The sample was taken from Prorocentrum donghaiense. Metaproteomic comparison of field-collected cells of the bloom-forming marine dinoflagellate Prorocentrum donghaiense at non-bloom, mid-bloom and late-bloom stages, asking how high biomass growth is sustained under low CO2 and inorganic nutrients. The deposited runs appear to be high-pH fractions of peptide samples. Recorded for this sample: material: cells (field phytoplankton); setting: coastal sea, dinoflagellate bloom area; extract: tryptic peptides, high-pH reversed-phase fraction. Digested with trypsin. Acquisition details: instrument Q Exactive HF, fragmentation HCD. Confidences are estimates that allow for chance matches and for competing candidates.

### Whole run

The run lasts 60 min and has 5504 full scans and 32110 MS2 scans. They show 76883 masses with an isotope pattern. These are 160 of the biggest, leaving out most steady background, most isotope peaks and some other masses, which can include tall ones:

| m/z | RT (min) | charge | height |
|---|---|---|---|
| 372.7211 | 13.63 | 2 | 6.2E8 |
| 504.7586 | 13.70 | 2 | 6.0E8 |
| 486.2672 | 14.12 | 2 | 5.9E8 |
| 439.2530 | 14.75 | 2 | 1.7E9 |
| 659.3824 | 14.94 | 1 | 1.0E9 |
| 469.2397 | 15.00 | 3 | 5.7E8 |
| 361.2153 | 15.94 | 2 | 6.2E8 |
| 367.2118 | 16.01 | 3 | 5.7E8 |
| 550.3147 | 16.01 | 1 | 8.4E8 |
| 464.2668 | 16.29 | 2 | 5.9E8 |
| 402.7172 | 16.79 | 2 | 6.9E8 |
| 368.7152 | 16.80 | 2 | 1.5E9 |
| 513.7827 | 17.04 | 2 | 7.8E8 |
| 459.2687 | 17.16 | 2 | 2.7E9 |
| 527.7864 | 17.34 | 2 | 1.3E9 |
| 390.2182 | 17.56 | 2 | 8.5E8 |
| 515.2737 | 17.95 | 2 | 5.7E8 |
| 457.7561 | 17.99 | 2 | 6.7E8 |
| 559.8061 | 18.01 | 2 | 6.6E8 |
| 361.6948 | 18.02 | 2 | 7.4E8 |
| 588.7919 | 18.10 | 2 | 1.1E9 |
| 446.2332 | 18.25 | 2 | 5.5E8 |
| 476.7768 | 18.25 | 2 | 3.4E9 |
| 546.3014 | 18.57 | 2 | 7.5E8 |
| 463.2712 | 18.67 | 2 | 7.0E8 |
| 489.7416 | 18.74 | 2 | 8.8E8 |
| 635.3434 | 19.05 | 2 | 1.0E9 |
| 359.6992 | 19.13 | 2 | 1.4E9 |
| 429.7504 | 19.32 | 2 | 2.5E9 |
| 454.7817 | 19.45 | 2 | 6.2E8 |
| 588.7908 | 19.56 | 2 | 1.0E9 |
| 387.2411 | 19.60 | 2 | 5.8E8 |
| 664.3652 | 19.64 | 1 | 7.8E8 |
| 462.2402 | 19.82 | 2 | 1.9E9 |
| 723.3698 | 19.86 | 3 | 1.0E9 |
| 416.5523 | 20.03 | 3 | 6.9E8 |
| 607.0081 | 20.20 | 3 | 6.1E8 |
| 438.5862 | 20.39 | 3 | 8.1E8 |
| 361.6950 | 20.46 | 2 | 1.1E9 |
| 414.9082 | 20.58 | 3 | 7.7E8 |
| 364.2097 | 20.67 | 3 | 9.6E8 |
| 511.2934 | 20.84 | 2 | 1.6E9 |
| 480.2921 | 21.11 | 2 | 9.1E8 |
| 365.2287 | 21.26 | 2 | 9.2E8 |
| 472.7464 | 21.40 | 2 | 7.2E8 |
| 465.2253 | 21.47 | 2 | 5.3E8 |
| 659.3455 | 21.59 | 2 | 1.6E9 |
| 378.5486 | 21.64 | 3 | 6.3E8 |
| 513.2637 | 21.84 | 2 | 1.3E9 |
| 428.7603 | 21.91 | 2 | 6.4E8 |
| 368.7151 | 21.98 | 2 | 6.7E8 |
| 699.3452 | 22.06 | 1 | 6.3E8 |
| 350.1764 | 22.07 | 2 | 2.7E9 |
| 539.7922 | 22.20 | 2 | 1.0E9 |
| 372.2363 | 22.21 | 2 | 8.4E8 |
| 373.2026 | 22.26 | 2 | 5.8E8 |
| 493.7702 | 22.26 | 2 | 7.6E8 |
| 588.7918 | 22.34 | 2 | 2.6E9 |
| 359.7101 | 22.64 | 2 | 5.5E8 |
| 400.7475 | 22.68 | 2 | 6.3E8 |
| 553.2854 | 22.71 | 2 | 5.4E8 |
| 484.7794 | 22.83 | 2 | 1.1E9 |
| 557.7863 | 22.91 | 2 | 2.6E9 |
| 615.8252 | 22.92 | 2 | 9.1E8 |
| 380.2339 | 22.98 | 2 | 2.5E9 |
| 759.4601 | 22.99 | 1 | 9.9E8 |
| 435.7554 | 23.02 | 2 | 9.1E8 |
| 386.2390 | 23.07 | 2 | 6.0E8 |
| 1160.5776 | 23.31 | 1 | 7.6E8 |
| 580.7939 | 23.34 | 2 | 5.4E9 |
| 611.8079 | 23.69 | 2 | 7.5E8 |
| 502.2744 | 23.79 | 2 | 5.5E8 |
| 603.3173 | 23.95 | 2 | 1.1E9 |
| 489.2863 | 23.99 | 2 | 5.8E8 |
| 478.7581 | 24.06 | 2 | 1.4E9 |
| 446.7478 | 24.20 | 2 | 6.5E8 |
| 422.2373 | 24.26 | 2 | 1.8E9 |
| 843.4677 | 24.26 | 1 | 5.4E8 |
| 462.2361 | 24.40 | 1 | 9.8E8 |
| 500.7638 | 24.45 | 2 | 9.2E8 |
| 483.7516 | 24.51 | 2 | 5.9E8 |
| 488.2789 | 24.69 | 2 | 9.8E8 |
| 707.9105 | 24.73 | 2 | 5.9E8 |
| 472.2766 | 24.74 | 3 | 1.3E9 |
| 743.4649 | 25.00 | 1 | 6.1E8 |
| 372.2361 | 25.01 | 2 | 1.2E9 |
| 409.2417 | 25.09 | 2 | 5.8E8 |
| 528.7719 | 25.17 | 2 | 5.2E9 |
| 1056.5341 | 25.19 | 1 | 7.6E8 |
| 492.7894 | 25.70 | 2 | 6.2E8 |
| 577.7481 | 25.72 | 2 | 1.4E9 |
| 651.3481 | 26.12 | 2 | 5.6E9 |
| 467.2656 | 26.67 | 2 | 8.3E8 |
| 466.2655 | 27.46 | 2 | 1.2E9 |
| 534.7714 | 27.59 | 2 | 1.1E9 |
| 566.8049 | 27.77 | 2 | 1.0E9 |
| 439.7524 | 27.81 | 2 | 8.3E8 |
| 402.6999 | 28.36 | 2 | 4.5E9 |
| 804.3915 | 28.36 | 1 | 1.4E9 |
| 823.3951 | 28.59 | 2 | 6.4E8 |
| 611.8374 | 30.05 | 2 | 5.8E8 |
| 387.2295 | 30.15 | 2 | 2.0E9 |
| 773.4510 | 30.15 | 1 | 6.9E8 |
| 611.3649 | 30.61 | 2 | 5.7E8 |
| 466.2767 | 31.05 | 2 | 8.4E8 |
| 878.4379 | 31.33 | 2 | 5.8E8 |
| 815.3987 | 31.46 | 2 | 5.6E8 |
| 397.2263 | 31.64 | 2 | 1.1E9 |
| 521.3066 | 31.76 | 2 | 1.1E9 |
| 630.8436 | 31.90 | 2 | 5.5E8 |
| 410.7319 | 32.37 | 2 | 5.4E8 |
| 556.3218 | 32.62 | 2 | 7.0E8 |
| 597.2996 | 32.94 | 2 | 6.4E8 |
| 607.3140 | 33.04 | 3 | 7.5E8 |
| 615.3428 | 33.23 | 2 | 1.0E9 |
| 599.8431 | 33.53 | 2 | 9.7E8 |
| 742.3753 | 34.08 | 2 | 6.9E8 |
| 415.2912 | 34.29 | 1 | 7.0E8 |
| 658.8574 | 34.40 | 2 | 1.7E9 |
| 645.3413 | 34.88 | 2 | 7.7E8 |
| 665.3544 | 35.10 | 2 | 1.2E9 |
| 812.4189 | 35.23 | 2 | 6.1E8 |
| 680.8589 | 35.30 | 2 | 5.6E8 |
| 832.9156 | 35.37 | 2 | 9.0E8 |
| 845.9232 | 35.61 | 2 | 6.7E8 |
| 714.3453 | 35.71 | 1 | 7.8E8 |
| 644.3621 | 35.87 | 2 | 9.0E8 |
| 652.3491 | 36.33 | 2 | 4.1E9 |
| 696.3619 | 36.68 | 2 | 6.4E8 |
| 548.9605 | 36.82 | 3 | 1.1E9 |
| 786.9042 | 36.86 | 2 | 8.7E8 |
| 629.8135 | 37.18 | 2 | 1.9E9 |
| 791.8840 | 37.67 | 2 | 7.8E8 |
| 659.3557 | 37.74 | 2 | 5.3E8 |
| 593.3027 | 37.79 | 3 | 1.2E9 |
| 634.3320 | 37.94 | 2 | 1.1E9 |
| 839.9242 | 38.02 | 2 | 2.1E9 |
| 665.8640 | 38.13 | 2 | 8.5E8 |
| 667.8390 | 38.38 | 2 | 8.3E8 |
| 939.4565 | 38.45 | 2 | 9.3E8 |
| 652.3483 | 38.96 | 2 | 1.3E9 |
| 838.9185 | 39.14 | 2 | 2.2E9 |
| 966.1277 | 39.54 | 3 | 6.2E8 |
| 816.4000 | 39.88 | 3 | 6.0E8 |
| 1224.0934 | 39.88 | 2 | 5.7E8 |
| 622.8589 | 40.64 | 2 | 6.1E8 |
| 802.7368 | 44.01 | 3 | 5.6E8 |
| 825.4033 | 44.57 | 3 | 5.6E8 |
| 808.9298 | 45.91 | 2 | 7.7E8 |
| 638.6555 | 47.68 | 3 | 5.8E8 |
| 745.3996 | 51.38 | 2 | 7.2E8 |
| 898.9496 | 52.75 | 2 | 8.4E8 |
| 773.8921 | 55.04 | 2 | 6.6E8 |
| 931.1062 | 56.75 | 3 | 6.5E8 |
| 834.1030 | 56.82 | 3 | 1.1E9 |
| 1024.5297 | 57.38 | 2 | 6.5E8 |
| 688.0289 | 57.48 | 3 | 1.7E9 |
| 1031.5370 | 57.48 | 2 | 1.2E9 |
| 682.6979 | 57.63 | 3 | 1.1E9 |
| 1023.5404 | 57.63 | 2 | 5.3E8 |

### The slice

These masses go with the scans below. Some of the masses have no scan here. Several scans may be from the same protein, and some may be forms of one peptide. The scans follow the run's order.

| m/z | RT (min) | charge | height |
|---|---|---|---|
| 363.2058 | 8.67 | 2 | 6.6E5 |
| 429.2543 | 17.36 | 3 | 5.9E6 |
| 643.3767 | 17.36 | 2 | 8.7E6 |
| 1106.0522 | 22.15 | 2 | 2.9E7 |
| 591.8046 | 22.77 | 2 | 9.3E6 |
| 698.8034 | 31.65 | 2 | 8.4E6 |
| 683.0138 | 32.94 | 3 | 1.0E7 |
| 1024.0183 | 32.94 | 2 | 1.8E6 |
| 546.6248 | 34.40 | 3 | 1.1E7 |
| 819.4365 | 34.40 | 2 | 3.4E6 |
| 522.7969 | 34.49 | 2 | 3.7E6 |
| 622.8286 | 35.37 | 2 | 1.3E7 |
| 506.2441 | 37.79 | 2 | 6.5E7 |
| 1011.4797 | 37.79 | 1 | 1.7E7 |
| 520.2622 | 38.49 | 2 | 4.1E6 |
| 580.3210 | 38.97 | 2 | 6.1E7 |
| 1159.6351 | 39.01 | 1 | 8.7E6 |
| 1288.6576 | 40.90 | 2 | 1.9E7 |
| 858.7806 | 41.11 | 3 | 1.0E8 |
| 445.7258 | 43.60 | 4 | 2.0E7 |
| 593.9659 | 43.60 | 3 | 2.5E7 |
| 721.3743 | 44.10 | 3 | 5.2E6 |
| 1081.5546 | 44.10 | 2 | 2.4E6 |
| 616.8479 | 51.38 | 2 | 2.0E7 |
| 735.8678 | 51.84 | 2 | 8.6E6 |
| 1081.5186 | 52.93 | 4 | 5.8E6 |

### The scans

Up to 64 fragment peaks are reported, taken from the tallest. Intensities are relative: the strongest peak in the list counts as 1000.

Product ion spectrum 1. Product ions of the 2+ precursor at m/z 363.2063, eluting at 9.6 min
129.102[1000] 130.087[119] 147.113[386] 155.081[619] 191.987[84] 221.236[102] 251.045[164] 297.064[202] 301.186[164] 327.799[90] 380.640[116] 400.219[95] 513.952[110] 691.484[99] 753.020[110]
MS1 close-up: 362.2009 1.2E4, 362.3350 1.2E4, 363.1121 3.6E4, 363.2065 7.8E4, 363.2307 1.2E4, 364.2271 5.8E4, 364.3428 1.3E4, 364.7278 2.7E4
Rank 1: GPGRGPGK
Conf.: less likely, 35%
From: malate dehydrogenase (PCOR1329_LOCUS30195, A0ABN9SJY1, Prorocentrum cordatum), if the peptide is right
Fragment matches:
147.11: y_1
301.19: y_3
155.08: b_2
129.10: y_1-18
130.09: y_1-17

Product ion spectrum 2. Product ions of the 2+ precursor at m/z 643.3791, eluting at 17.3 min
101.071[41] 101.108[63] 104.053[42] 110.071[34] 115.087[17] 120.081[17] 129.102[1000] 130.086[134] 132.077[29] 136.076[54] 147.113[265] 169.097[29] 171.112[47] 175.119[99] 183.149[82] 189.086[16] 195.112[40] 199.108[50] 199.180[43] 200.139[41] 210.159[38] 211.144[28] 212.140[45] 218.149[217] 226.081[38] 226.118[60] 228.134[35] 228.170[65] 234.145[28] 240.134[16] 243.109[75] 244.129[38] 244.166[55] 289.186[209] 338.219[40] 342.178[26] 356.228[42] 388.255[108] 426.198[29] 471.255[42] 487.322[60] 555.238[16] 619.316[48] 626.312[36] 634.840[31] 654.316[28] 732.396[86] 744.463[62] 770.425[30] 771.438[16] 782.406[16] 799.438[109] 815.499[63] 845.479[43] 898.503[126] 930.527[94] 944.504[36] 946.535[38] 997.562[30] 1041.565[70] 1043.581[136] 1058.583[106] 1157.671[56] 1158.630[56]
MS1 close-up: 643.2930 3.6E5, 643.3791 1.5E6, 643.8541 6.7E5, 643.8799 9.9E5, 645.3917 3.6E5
Rank 1: KVQDAGTVVVAAK
Conf.: almost certain, 99%
From: malate dehydrogenase (PCOR1329_LOCUS30195, A0ABN9SJY1, Prorocentrum cordatum)
Fragment matches:
147.11: y_1
218.15: y_2
289.19: y_3
388.26: y_4
487.32: y_5
744.46: y_8
815.50: y_9
930.53: y_10
1058.58: y_11
228.17: b_2
356.23: b_3
471.26: b_4
799.44: b_8
898.50: b_9
997.56: b_10
129.10: y_1-18
130.09: y_1-17
200.14: y_2-18
1041.57: y_11-17
210.16: b_2-18
211.14: b_2-17
338.22: b_3-18
782.41: b_8-17
101.11: a_1
771.44: a_8
171.11: int(VA)
228.13: int(VQ)
101.07: immonium Q

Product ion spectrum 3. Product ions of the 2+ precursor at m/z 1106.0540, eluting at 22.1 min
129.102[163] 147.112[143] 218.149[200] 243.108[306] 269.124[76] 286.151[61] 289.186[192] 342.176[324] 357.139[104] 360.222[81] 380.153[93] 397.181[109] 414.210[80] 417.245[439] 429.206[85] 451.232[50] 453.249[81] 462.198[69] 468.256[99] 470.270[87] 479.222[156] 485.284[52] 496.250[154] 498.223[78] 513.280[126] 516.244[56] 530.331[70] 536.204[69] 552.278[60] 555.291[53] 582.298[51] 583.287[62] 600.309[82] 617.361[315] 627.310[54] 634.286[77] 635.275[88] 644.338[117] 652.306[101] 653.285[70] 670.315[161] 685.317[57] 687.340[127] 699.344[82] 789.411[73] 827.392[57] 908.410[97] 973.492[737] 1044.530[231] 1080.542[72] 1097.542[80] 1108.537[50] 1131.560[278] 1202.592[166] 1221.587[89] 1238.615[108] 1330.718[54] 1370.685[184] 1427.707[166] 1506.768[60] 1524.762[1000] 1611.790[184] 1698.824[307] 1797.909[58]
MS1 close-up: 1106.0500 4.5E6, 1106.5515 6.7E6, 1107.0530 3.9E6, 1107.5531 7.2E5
Rank 1: no confident match

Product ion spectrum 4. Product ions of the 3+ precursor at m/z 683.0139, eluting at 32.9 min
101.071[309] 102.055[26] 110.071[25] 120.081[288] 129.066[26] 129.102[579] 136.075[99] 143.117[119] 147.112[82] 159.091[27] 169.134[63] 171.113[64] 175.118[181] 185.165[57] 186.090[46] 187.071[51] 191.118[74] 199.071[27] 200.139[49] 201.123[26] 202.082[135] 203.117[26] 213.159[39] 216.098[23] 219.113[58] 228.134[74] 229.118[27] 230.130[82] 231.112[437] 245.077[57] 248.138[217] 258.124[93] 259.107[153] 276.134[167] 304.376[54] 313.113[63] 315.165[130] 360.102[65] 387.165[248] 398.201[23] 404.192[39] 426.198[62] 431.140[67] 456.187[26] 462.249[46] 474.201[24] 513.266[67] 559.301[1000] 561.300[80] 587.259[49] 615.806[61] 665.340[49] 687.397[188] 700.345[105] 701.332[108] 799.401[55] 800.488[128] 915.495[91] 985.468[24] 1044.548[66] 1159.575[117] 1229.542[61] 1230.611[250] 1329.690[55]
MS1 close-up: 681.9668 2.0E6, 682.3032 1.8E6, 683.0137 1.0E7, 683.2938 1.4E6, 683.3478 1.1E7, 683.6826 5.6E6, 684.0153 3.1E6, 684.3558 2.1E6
Rank 1: QFQSNLVADEDLKPGMVR
Conf.: almost certain, 99%
From: Cytochrome c oxidase polypeptide II (PCOR1329_LOCUS37630, A0ABN9TBX9, Prorocentrum cordatum)
Fragment matches:
175.12: y_1
203.12: y_3^2
462.25: y_4
559.30: y_5
687.40: y_6
1044.55: y_9
1159.58: y_10
1230.61: y_11
615.81: y_11^2
1329.69: y_12
665.34: y_12^2
276.13: b_2
404.19: b_3
258.12: b_2-18
259.11: b_2-17
387.17: b_3-17
474.20: b_4-17
587.26: b_5-18
700.35: b_6-18
799.40: b_7-18
985.47: b_9-18
1229.54: b_11-18
101.07: a_1
248.14: a_2
143.12: int(VA-28)
171.11: int(VA)
185.17: int(LV-28)
187.07: int(AD)
200.14: int(NL-28)
201.12: int(DL-28)
202.08: int(SN)
213.16: int(LV)
216.10: int(QS)
228.13: int(NL)
229.12: int(DL)
245.08: int(DE)
315.17: int(SNL)
360.10: int(DED)
431.14: int(ADED)
102.06: immonium E
120.08: immonium F

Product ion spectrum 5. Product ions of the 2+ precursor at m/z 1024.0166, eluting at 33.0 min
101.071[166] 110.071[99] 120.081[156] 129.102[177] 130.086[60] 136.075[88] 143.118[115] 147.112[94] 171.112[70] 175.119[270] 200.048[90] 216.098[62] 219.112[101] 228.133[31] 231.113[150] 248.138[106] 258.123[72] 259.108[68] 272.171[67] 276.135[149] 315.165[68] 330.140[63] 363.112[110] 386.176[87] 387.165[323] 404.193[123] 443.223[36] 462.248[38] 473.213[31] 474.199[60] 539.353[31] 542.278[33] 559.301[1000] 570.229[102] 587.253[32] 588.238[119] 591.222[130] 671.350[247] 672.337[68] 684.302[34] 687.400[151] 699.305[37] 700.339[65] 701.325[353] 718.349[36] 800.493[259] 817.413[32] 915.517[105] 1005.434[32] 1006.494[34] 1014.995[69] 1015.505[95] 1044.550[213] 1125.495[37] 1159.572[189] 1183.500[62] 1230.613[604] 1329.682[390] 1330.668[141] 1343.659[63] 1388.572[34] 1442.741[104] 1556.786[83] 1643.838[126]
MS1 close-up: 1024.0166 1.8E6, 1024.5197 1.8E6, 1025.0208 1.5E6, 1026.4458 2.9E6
Same neutral mass as scan 4, in a different charge state and at about the same time. The peaks in common include that scan's y_1, y_4, y_5, y_6, y_9, y_10, y_11 and y_12.
Rank 1: QFQSNLVADEDLKPGMVR
Conf.: almost certain, 99%
From: Cytochrome c oxidase polypeptide II (PCOR1329_LOCUS37630, A0ABN9TBX9, Prorocentrum cordatum)
Fragment matches:
175.12: y_1
462.25: y_4
559.30: y_5
687.40: y_6
800.49: y_7
915.52: y_8
1044.55: y_9
1159.57: y_10
1230.61: y_11
1329.68: y_12
1442.74: y_13
1556.79: y_14
1643.84: y_15
276.14: b_2
404.19: b_3
718.35: b_6
817.41: b_7
542.28: y_5-17
258.12: b_2-18
259.11: b_2-17
386.18: b_3-18
387.17: b_3-17
473.21: b_4-18
474.20: b_4-17
587.25: b_5-18
588.24: b_5-17
700.34: b_6-18
701.33: b_6-17
101.07: a_1
248.14: a_2
1015.00: prec-18^2
1015.51: prec-17^2
143.12: int(VA-28)
171.11: int(VA)
216.10: int(QS)
228.13: int(NL)
315.17: int(SNL)
330.14: int(QSN)
443.22: int(QSNL)
120.08: immonium F

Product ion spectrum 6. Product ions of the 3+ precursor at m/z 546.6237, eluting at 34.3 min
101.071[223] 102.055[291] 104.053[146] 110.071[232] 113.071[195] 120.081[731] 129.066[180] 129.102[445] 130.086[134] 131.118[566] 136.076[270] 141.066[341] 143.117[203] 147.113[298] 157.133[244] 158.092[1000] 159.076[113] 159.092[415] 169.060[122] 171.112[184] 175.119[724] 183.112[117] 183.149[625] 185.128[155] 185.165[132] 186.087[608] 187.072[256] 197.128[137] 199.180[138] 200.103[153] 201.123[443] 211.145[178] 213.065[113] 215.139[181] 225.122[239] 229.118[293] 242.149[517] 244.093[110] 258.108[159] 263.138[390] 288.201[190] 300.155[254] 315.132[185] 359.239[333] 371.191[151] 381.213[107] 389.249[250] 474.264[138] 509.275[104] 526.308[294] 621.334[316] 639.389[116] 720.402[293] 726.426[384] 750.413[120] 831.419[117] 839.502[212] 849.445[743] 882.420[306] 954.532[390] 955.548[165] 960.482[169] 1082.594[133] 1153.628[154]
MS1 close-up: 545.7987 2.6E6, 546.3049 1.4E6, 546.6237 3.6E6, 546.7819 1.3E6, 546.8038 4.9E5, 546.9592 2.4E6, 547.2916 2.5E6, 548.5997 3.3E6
Rank 1: NAGEIAQDLSLHTIR
Conf.: almost certain, 99%
From: ADP-ribosylation factor-like protein 5B (PCOR1329_LOCUS73965, A0ABN9XAN9, Prorocentrum cordatum)
Fragment matches:
175.12: y_1
288.20: y_2
389.25: y_3
526.31: y_4
639.39: y_5
726.43: y_6
839.50: y_7
954.53: y_8
1082.59: y_9
1153.63: y_10
186.09: b_2
509.28: y_4-17
169.06: b_2-17
158.09: a_2
258.11: int(AGE)
300.16: int(GEI)
371.19: int(AGEI)
101.07: immonium Q
102.06: immonium E
110.07: immonium H

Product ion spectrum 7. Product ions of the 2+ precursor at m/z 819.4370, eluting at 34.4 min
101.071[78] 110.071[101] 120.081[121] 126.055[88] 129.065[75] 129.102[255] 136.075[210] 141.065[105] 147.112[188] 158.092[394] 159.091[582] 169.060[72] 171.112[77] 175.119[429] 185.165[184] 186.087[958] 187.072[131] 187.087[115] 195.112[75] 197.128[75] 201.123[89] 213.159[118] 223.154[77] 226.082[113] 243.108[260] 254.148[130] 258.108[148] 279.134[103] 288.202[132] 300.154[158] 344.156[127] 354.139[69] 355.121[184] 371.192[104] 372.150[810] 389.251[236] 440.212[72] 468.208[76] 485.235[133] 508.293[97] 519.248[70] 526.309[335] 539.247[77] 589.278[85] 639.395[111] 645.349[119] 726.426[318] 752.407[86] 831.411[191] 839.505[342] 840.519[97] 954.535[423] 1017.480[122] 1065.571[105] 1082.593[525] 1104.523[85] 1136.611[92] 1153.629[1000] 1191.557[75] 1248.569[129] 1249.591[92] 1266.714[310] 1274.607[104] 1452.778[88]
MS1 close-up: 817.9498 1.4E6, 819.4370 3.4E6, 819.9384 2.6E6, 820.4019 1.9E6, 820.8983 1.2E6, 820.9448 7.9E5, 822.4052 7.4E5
Same neutral mass as scan 6, in a different charge state and at about the same time. The peaks in common include that scan's y_3, y_4, y_5, y_6, y_7, y_8, y_9 and y_10.
Rank 1: NAGEIAQDLSLHTIR
Conf.: almost certain, 99%
From: ADP-ribosylation factor-like protein 5B (PCOR1329_LOCUS73965, A0ABN9XAN9, Prorocentrum cordatum)
Fragment matches:
175.12: y_1
288.20: y_2
389.25: y_3
526.31: y_4
639.40: y_5
726.43: y_6
839.51: y_7
954.54: y_8
1082.59: y_9
1153.63: y_10
1266.71: y_11
1452.78: y_13
186.09: b_2
243.11: b_3
372.15: b_4
485.24: b_5
508.29: y_4-18
1065.57: y_9-17
1136.61: y_10-17
169.06: b_2-17
226.08: b_3-17
354.14: b_4-18
355.12: b_4-17
468.21: b_5-17
539.25: b_6-17
158.09: a_2
344.16: a_4
129.07: int(AG)
187.07: int(GE)
201.12: int(LS)
258.11: int(AGE)
300.15: int(GEI)
371.19: int(AGEI)
101.07: immonium Q
110.07: immonium H

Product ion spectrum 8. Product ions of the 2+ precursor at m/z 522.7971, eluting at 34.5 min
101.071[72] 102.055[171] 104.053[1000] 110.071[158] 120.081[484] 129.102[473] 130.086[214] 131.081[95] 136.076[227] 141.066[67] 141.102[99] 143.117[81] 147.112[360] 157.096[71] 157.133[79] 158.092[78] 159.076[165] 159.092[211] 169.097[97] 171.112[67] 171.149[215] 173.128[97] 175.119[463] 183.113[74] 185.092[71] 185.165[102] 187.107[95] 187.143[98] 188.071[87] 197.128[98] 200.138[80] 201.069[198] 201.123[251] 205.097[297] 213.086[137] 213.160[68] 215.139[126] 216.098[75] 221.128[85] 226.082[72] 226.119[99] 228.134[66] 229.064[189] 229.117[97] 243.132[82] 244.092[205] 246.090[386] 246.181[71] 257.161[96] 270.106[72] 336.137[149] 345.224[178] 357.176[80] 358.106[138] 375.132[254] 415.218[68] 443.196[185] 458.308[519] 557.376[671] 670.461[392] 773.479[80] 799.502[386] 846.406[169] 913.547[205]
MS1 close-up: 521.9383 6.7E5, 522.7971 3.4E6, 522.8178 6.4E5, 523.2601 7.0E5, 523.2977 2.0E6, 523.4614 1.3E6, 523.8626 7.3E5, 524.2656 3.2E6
Rank 1: MNELVLAVR
Conf.: almost certain, 99%
From: Tr-type G domain-containing protein (PCOR1329_LOCUS72743, A0ABN9X609, Prorocentrum cordatum)
Fragment matches:
175.12: y_1
345.22: y_3
458.31: y_4
557.38: y_5
670.46: y_6
799.50: y_7
913.55: y_8
246.09: b_2
375.13: b_3
158.09: y_1-17
257.16: y_2-17
229.06: b_2-17
358.11: b_3-17
143.12: int(AV-28)
171.11: int(AV)
185.17: int(LV-28)
213.16: int(LV)
215.14: int(EL-28)
216.10: int(NE-28)
226.08: int(NE-18)
243.13: int(EL)
244.09: int(NE)
357.18: int(NEL)
102.06: immonium E
104.05: immonium M

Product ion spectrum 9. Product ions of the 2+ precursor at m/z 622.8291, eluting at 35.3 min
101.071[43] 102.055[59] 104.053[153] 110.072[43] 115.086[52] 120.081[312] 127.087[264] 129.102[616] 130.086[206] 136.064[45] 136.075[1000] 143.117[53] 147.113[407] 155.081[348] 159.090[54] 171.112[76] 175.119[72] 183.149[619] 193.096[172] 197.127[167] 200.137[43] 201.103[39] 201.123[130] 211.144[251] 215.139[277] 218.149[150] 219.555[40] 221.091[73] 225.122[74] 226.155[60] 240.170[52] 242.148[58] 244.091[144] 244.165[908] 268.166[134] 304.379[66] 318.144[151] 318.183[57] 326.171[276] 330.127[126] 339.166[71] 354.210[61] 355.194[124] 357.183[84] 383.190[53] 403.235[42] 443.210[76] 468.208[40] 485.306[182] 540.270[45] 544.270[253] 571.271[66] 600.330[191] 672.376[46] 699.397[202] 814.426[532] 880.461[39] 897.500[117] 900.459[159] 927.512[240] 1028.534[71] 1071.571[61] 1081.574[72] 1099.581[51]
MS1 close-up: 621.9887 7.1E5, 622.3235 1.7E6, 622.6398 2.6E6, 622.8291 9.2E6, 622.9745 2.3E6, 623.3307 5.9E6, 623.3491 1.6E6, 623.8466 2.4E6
Rank 1: YGPLDVDLQPK
Conf.: almost certain, 99%
From: Uncharacterized protein (PCOR1329_LOCUS41684, A0ABN9TRQ9, Prorocentrum cordatum)
Fragment matches:
147.11: y_1
244.17: y_2
485.31: y_4
600.33: y_5
699.40: y_6
814.43: y_7
927.51: y_8
1081.57: y_10
221.09: b_2
318.14: b_3
129.10: y_1-18
130.09: y_1-17
226.16: y_2-18
354.21: y_3-18
355.19: y_3-17
193.10: a_2
127.09: int(GP-28)
155.08: int(GP)
183.15: int(PL-28)
211.14: int(PL)
242.15: int(LQ)
268.17: int(GPL)
326.17: int(PLD)
330.13: int(DVD)
383.19: int(GPLD)
443.21: int(LDVD)
101.07: immonium Q
136.08: immonium Y

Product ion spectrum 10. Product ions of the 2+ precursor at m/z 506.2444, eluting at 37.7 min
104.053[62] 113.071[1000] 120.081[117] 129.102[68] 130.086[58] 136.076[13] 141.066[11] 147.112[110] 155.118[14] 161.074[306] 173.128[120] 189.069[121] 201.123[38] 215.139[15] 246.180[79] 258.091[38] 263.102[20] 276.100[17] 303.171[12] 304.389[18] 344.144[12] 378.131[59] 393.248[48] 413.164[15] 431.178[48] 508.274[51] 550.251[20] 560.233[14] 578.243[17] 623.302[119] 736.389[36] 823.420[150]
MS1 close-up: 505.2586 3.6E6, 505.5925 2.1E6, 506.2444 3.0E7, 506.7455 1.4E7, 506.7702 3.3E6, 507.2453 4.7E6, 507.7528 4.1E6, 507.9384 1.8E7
Rank 1: GMSIDDFVK
Conf.: almost certain, 99%
From: Uncharacterized protein (PCOR1329_LOCUS30025, A0ABN9SJ47, Prorocentrum cordatum)
Fragment matches:
147.11: y_1
246.18: y_2
393.25: y_3
508.27: y_4
623.30: y_5
736.39: y_6
823.42: y_7
189.07: b_2
276.10: b_3
129.10: y_1-18
130.09: y_1-17
258.09: b_3-18
161.07: a_2
173.13: int(SI-28)
201.12: int(SI)
263.10: int(DF)
344.14: int(IDD)
378.13: int(DDF)
431.18: int(SIDD)
104.05: immonium M
120.08: immonium F

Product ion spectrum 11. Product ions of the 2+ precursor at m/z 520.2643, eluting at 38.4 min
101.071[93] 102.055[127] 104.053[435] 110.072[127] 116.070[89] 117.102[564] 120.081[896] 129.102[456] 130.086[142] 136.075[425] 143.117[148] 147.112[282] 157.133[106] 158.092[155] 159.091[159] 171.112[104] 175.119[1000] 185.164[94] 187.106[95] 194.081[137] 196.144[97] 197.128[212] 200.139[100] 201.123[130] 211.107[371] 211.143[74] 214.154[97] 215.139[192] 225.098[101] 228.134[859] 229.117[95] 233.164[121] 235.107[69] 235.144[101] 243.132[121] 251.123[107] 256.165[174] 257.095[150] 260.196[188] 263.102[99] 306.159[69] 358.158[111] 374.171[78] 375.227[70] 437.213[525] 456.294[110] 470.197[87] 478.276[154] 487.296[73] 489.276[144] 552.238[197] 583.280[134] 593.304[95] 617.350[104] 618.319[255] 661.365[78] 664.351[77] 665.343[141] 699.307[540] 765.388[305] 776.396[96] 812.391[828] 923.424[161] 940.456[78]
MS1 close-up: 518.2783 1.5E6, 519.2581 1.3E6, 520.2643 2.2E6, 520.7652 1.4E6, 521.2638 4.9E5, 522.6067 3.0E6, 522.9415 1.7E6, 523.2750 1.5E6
Rank 1: VQIFDFDR
Conf.: almost certain, 98%
From: Myosin motor domain-containing protein (PCOR1329_LOCUS21626, A0ABN9RLY0, Prorocentrum cordatum)
Fragment matches:
175.12: y_1
437.21: y_3
552.24: y_4
699.31: y_5
812.39: y_6
940.46: y_7
228.13: b_2
158.09: y_1-17
923.42: y_7-17
211.11: b_2-17
200.14: a_2
235.11: int(FD-28)
263.10: int(FD)
101.07: immonium Q
120.08: immonium F

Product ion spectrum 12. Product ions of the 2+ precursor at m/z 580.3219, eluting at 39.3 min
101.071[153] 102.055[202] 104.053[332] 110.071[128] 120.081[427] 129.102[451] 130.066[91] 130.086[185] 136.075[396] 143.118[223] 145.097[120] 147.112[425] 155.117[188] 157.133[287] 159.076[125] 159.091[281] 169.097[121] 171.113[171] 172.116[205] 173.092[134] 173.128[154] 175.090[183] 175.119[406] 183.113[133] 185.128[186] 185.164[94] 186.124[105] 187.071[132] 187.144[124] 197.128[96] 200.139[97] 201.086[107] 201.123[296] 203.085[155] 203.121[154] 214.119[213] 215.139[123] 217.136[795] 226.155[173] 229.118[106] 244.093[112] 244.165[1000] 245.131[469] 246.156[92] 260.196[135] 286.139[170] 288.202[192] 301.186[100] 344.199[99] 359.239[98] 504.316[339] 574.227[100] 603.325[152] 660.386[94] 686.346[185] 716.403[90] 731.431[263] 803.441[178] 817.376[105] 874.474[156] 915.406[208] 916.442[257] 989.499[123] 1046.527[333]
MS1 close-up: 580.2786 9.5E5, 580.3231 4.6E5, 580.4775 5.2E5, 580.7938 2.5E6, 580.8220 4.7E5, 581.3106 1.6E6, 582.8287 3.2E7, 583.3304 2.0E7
Rank 1: VNEAELPFLK
Conf.: highly likely, 90%
From: Uncharacterized protein (PCOR1329_LOCUS17143, A0ABN9R2W2, Prorocentrum cordatum)
Fragment matches:
147.11: y_1
260.20: y_2
504.32: y_4
214.12: b_2
129.10: y_1-18
130.09: y_1-17
186.12: a_2
102.06: immonium E
120.08: immonium F

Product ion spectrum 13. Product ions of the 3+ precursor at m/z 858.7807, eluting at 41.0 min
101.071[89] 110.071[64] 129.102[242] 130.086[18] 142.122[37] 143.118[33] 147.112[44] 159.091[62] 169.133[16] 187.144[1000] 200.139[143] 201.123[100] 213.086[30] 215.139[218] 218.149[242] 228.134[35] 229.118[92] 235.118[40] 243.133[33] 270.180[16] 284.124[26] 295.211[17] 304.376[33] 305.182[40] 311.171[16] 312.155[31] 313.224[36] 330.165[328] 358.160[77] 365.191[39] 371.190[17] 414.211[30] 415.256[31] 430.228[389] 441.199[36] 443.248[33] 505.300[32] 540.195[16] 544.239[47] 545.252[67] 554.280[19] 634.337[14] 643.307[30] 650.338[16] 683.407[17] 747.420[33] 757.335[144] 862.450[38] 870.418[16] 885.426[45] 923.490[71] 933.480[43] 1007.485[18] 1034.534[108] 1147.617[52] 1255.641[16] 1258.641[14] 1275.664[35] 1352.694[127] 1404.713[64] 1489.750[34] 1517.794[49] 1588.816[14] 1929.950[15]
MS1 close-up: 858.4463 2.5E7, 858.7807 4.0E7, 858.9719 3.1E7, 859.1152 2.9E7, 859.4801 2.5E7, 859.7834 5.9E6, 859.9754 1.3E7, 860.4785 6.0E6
Rank 1: TIDLEWVQVHPTGLVKPDDPDAK via the M+1 peak
Conf.: almost certain, 98%
From: FAD-dependent oxidoreductase 2 FAD-binding domain-containing protein (PCOR1329_LOCUS82335, A0ABN9Y4N9, Prorocentrum cordatum)
Fragment matches:
147.11: y_1
218.15: y_2
430.23: y_4
545.25: y_5
757.34: y_7
885.43: y_8
1255.64: y_12
1352.69: y_13
1489.75: y_14
1588.82: y_15
215.14: b_2
330.17: b_3
443.25: b_4
129.10: y_1-18
130.09: y_1-17
200.14: y_2-18
201.12: y_2-17
312.16: b_3-18
554.28: b_5-18
187.14: a_2
415.26: a_4
213.09: int(PD)
228.13: int(VQ)
229.12: int(ID)
235.12: int(HP)
243.13: int(LE)
270.18: int(GLV)
284.12: int(PDA)
358.16: int(DLE)
365.19: int(QVH)
414.21: int(WVQ)
540.20: int(PDDPD)
544.24: int(DLEW)
101.07: immonium Q
110.07: immonium H
159.09: immonium W

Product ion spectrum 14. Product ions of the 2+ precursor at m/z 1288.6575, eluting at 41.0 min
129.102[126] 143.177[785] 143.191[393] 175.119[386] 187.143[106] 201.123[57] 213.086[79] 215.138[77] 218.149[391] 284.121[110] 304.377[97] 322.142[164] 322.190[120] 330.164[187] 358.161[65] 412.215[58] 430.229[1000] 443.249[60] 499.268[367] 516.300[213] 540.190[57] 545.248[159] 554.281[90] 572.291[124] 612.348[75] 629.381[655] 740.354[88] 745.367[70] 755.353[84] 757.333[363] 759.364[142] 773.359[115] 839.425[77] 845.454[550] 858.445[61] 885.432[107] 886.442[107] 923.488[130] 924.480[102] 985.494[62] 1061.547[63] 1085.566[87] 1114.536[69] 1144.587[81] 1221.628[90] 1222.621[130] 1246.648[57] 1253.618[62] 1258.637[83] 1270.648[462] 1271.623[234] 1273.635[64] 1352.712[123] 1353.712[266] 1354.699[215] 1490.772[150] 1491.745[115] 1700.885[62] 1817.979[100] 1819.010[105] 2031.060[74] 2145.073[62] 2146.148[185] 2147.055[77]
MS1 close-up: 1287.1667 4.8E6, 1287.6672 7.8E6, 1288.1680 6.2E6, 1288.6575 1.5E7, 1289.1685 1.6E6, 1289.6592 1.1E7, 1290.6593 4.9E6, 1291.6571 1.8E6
Rank 1: TIDLEWVQ[+0.9840]VHPTGLVKPDDPDAK via the M+2 peak
Conf.: highly likely, 90%
From: FAD-dependent oxidoreductase 2 FAD-binding domain-containing protein (PCOR1329_LOCUS82335, A0ABN9Y4N9, Prorocentrum cordatum)
Fragment matches:
218.15: y_2
430.23: y_4
545.25: y_5
757.33: y_7
885.43: y_8
1352.71: y_13
215.14: b_2
330.16: b_3
443.25: b_4
572.29: b_5
1085.57: b_9
1222.62: b_10
845.45: b_15^2
1817.98: b_16
2145.07: b_19
129.10: y_1-18
201.12: y_2-17
412.22: y_4-18
554.28: b_5-18
740.35: b_6-18
839.43: b_7-18
187.14: a_2
284.12: int(PDA)
358.16: int(DLE)
540.19: int(PDDPD)
886.44: y_8 13C
1353.71: y_13 13C

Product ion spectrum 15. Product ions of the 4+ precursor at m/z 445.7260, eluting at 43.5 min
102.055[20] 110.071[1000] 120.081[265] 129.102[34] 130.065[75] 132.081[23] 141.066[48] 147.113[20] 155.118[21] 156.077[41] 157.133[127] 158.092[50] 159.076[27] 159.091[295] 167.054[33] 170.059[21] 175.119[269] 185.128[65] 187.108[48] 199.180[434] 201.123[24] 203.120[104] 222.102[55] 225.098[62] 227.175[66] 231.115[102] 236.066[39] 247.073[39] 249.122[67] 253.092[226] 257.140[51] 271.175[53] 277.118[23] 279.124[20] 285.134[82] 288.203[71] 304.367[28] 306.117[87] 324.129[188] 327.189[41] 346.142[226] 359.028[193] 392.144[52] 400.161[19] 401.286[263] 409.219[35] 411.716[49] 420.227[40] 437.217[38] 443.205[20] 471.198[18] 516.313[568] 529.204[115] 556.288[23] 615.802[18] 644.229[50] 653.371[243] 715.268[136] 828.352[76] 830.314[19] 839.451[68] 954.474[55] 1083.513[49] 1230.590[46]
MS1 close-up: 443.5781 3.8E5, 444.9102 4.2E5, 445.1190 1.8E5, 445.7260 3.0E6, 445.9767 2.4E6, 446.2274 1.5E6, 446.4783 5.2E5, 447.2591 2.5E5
Rank 1: LLADHFEDWHDILR
Conf.: almost certain, 99%
From: ER membrane protein complex subunit 10 (PCOR1329_LOCUS84278, A0ABN9YEU4, Prorocentrum cordatum)
Fragment matches:
175.12: y_1
288.20: y_2
401.29: y_3
516.31: y_4
653.37: y_5
327.19: y_5^2
839.45: y_6
420.23: y_6^2
954.47: y_7
1083.51: y_8
1230.59: y_9
615.80: y_9^2
227.18: b_2
158.09: y_1-17
271.18: y_2-17
411.72: y_6-17^2
199.18: a_2
157.13: int(LA-28)
185.13: int(LA)
225.10: int(DH-28)
249.12: int(FE-28)
253.09: int(DH)
257.14: int(HF-28)
277.12: int(FE)
285.13: int(HF)
324.13: int(ADH)
392.14: int(FED)
400.16: int(DHF)
437.22: int(LADH)
471.20: int(ADHF)
529.20: int(DHFE)
102.06: immonium E
110.07: immonium H
120.08: immonium F
159.09: immonium W

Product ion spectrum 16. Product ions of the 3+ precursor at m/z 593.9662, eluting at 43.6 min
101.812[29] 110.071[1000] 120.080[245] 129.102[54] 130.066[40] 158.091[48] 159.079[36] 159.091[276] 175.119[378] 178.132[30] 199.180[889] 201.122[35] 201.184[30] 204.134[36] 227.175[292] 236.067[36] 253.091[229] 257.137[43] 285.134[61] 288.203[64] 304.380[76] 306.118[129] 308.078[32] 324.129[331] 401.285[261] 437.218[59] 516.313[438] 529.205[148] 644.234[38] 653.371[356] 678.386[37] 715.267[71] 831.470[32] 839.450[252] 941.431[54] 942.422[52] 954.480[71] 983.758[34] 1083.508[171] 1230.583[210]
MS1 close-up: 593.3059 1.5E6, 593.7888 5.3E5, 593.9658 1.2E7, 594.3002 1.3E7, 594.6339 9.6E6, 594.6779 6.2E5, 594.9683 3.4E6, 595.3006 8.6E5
The same neutral mass as scan 15, at another charge and at about the same time. Shared peaks include scan 15's y_2, y_3, y_4, y_5, y_6, y_7, y_8 and y_9.
Rank 1: LLADHFEDWHDILR
Conf.: almost certain, 99%
From: ER membrane protein complex subunit 10 (PCOR1329_LOCUS84278, A0ABN9YEU4, Prorocentrum cordatum)
Fragment matches:
175.12: y_1
288.20: y_2
401.29: y_3
516.31: y_4
653.37: y_5
839.45: y_6
954.48: y_7
1083.51: y_8
1230.58: y_9
227.18: b_2
941.43: b_8
158.09: y_1-17
199.18: a_2
253.09: int(DH)
257.14: int(HF-28)
285.13: int(HF)
324.13: int(ADH)
529.21: int(DHFE)
110.07: immonium H
120.08: immonium F
159.09: immonium W

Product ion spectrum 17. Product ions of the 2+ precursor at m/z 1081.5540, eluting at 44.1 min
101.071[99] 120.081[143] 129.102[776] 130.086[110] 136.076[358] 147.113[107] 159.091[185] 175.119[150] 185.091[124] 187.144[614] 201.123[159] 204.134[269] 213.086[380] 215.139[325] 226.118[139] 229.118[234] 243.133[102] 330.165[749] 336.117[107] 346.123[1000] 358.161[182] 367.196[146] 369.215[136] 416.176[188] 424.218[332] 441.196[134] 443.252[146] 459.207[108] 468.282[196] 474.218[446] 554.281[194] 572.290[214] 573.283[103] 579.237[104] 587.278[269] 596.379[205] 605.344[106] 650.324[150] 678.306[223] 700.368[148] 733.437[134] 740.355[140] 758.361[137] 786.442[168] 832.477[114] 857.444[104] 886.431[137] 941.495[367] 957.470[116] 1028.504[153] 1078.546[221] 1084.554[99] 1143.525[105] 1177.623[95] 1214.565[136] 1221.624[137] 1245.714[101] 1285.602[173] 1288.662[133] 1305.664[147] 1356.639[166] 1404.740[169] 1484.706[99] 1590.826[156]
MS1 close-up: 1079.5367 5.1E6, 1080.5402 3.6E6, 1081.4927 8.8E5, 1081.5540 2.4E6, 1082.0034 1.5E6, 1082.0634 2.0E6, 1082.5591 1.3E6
Rank 1: TIDLEWVQVHPTGLVKPDD
Conf.: almost certain, 99%
From: FAD-dependent oxidoreductase 2 FAD-binding domain-containing protein (PCOR1329_LOCUS82335, A0ABN9Y4N9, Prorocentrum cordatum)
Fragment matches:
346.12: y_3
474.22: y_4
573.28: y_5
941.50: y_9
1078.55: y_10
1177.62: y_11
1305.66: y_12
1404.74: y_13
1590.83: y_14
215.14: b_2
330.17: b_3
443.25: b_4
572.29: b_5
758.36: b_6
857.44: b_7
1084.55: b_9
1221.62: b_10
1288.66: y_12-17
554.28: b_5-18
740.36: b_6-18
187.14: a_2
185.09: int(PD-28)
201.12: int(ID-28)
213.09: int(PD)
229.12: int(ID)
243.13: int(LE)
358.16: int(DLE)
369.22: int(PTGL)
468.28: int(PTGLV)
596.38: int(PTGLVK)
101.07: immonium Q
159.09: immonium W

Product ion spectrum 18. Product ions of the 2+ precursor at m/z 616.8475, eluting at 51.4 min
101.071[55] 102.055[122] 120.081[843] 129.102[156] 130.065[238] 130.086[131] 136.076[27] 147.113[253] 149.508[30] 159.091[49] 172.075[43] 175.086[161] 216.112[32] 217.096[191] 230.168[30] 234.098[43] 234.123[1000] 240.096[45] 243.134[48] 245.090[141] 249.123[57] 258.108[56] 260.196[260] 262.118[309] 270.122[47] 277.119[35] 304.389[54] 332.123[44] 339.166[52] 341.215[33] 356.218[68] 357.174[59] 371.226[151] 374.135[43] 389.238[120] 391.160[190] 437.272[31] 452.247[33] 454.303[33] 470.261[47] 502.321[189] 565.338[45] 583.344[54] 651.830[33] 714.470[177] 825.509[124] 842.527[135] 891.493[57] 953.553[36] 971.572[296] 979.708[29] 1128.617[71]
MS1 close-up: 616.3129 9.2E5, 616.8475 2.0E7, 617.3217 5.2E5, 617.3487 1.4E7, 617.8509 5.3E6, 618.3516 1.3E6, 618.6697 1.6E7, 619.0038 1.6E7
Rank 1: NFEQVLLELK
Conf.: almost certain, 99%
From: Clathrin/coatomer adaptor adaptin-like N-terminal domain-containing protein (PCOR1329_LOCUS15249, A0ABN9R0L5, Prorocentrum cordatum)
Fragment matches:
147.11: y_1
260.20: y_2
389.24: y_3
502.32: y_4
714.47: y_6
842.53: y_7
971.57: y_8
262.12: b_2
391.16: b_3
129.10: y_1-18
130.09: y_1-17
371.23: y_3-18
825.51: y_7-17
953.55: y_8-18
245.09: b_2-17
374.14: b_3-17
234.12: a_2
240.10: int(EQ-18)
243.13: int(LE)
249.12: int(FE-28)
258.11: int(EQ)
277.12: int(FE)
339.17: int(EQV-18)
341.22: int(QVL)
356.22: int(LLE)
357.17: int(EQV)
454.30: int(QVLL)
470.26: int(EQVL)
101.07: immonium Q
102.06: immonium E
120.08: immonium F

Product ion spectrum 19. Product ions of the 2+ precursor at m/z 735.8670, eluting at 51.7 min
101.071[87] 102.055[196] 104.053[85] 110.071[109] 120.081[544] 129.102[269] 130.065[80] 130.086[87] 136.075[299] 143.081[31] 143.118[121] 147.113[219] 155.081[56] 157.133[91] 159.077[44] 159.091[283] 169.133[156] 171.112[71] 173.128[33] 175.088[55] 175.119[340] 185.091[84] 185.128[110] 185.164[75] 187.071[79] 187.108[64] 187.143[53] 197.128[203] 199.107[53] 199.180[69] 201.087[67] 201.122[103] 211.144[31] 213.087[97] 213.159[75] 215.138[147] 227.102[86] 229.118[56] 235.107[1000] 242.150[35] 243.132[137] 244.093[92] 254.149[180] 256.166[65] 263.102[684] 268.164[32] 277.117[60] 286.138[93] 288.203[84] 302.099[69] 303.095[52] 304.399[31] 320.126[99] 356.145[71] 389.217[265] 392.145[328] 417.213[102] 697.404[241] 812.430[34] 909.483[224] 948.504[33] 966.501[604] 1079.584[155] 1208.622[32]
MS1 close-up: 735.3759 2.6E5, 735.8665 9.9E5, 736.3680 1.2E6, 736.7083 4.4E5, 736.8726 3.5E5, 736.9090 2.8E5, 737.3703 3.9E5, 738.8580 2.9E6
Rank 1: DFEIGPDFYVIR
Conf.: almost certain, 99%
From: Peptidase A1 domain-containing protein (PCOR1329_LOCUS58432, A0ABN9VJ60, Prorocentrum cordatum)
Fragment matches:
175.12: y_1
288.20: y_2
697.40: y_5
812.43: y_6
909.48: y_7
966.50: y_8
1079.58: y_9
1208.62: y_10
263.10: b_2
392.15: b_3
235.11: a_2
143.12: int(IG-28)
155.08: int(GP)
171.11: int(IG)
185.09: int(PD-28)
185.16: int(VI-28)
213.09: int(PD)
213.16: int(VI)
215.14: int(EI-28)
243.13: int(EI)
268.16: int(IGP)
277.12: int(FE)
102.06: immonium E
120.08: immonium F
136.08: immonium Y

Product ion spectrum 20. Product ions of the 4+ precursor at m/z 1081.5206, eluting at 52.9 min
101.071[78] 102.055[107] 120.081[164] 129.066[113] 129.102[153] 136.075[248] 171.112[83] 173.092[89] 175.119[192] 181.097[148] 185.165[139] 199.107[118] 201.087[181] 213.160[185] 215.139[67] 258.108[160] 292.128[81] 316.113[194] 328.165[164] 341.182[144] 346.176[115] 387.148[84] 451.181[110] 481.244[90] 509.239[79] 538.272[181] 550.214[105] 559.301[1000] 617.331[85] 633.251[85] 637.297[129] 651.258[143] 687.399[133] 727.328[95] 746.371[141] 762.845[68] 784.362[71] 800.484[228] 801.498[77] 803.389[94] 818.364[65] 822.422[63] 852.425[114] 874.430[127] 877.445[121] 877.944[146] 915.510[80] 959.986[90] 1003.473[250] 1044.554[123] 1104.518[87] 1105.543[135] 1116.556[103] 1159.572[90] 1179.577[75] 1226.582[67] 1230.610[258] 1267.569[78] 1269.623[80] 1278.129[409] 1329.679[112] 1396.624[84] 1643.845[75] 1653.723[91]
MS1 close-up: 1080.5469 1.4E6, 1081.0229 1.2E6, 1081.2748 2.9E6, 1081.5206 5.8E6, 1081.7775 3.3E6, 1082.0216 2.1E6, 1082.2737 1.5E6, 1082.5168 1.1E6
Rank 1: AEDYATPDKYLEGAEIPTFYQFQSNLVADEDLKPGMVR via the M+2 peak
Conf.: almost certain, 98%
From: Cytochrome c oxidase polypeptide II (PCOR1329_LOCUS37630, A0ABN9TBX9, Prorocentrum cordatum)
Fragment matches:
175.12: y_1
559.30: y_5
687.40: y_6
800.48: y_7
915.51: y_8
1044.55: y_9
1159.57: y_10
1230.61: y_11
1329.68: y_12
1643.85: y_15
822.42: y_15^2
959.99: y_17^2
1105.54: y_19^2
1278.13: y_22^2
852.43: y_22^3
201.09: b_2
316.11: b_3
550.21: b_5
651.26: b_6
1267.57: b_11
1396.62: b_12
727.33: b_13^2
762.85: b_14^2
1653.72: b_15
877.45: y_16-18^2
877.94: y_16-17^2
1269.62: y_22-17^2
633.25: b_6-18
818.36: b_15-18^2
173.09: a_2
129.07: int(GA)
171.11: int(VA)
181.10: int(TP-18)
185.17: int(LV-28)
199.11: int(TP)
213.16: int(LV)
258.11: int(EGA)
292.13: int(YQ)
328.17: int(PTF-18)
341.18: int(PDK)
346.18: int(PTF)
387.15: int(EGAE)
451.18: int(DYAT)
509.24: int(PTFY)
617.33: int(PDKYL)
637.30: int(PTFYQ)
746.37: int(PDKYLE)
784.36: int(PTFYQF)
101.07: immonium Q
102.06: immonium E
120.08: immonium F
136.08: immonium Y

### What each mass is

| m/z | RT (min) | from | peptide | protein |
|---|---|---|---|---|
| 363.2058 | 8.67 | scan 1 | GPGRGPGK (only a guess) | malate dehydrogenase (A0ABN9SJY1), if the peptide is right |
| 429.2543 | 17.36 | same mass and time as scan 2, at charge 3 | KVQDAGTVVVAAK | malate dehydrogenase (A0ABN9SJY1) |
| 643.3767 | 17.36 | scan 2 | KVQDAGTVVVAAK | malate dehydrogenase (A0ABN9SJY1) |
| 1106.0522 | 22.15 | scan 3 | no label | - |
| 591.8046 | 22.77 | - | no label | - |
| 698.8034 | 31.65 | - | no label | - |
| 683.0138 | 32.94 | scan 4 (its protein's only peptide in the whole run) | QFQSNLVADEDLKPGMVR | Cytochrome c oxidase polypeptide II (A0ABN9TBX9) (rests on one peptide) |
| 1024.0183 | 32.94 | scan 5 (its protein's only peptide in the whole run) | QFQSNLVADEDLKPGMVR | Cytochrome c oxidase polypeptide II (A0ABN9TBX9) (rests on one peptide) |
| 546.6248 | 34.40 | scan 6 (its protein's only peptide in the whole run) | NAGEIAQDLSLHTIR | ADP-ribosylation factor-like protein 5B (A0ABN9XAN9) (rests on one peptide) |
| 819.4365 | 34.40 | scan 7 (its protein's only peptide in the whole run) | NAGEIAQDLSLHTIR | ADP-ribosylation factor-like protein 5B (A0ABN9XAN9) (rests on one peptide) |
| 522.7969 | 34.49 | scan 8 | MNELVLAVR | Tr-type G domain-containing protein (A0ABN9X609) |
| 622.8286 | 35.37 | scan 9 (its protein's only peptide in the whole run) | YGPLDVDLQPK | Uncharacterized protein (A0ABN9TRQ9) (rests on one peptide) |
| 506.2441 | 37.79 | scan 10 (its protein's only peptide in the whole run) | GMSIDDFVK | Uncharacterized protein (A0ABN9SJ47) (rests on one peptide) |
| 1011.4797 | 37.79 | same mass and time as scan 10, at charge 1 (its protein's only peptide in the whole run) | GMSIDDFVK | Uncharacterized protein (A0ABN9SJ47) (rests on one peptide) |
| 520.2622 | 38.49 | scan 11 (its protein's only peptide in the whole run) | VQIFDFDR | Myosin motor domain-containing protein (A0ABN9RLY0) (rests on one peptide) |
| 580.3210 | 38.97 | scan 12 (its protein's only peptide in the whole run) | VNEAELPFLK | Uncharacterized protein (A0ABN9R2W2) (rests on one peptide) |
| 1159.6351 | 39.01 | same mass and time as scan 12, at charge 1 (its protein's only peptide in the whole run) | VNEAELPFLK | Uncharacterized protein (A0ABN9R2W2) (rests on one peptide) |
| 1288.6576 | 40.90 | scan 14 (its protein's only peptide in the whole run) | TIDLEWVQ[+0.9840]VHPTGLVKPDDPDAK via the M+2 peak | FAD-dependent oxidoreductase 2 FAD-binding domain-containing protein (A0ABN9Y4N9) (rests on one peptide) |
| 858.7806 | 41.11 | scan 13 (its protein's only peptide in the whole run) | TIDLEWVQVHPTGLVKPDDPDAK via the M+1 peak | FAD-dependent oxidoreductase 2 FAD-binding domain-containing protein (A0ABN9Y4N9) (rests on one peptide) |
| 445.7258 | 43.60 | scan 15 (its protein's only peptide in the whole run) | LLADHFEDWHDILR | ER membrane protein complex subunit 10 (A0ABN9YEU4) (rests on one peptide) |
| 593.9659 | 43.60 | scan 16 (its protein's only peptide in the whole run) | LLADHFEDWHDILR | ER membrane protein complex subunit 10 (A0ABN9YEU4) (rests on one peptide) |
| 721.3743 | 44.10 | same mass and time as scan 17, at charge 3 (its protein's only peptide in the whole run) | TIDLEWVQVHPTGLVKPDD | FAD-dependent oxidoreductase 2 FAD-binding domain-containing protein (A0ABN9Y4N9) (rests on one peptide) |
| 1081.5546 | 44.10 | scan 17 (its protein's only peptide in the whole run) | TIDLEWVQVHPTGLVKPDD | FAD-dependent oxidoreductase 2 FAD-binding domain-containing protein (A0ABN9Y4N9) (rests on one peptide) |
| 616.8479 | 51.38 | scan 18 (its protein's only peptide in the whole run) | NFEQVLLELK | Clathrin/coatomer adaptor adaptin-like N-terminal domain-containing protein (A0ABN9R0L5) (rests on one peptide) |
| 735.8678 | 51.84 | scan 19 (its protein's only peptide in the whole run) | DFEIGPDFYVIR | Peptidase A1 domain-containing protein (A0ABN9VJ60) (rests on one peptide) |
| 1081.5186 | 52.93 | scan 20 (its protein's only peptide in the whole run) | AEDYATPDKYLEGAEIPTFYQFQSNLVADEDLKPGMVR via the M+2 peak | Cytochrome c oxidase polypeptide II (A0ABN9TBX9) (rests on one peptide) |

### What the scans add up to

- Scans 4, 5 and 20: 2 peptides of Cytochrome c oxidase polypeptide II (PCOR1329_LOCUS37630, A0ABN9TBX9, Prorocentrum cordatum). These scans cover residues 44-81 of its 176 residues.
- Scans 13, 14 and 17: 2 peptides of FAD-dependent oxidoreductase 2 FAD-binding domain-containing protein (PCOR1329_LOCUS82335, A0ABN9Y4N9, Prorocentrum cordatum). These scans cover residues 421-443 of its 688 residues.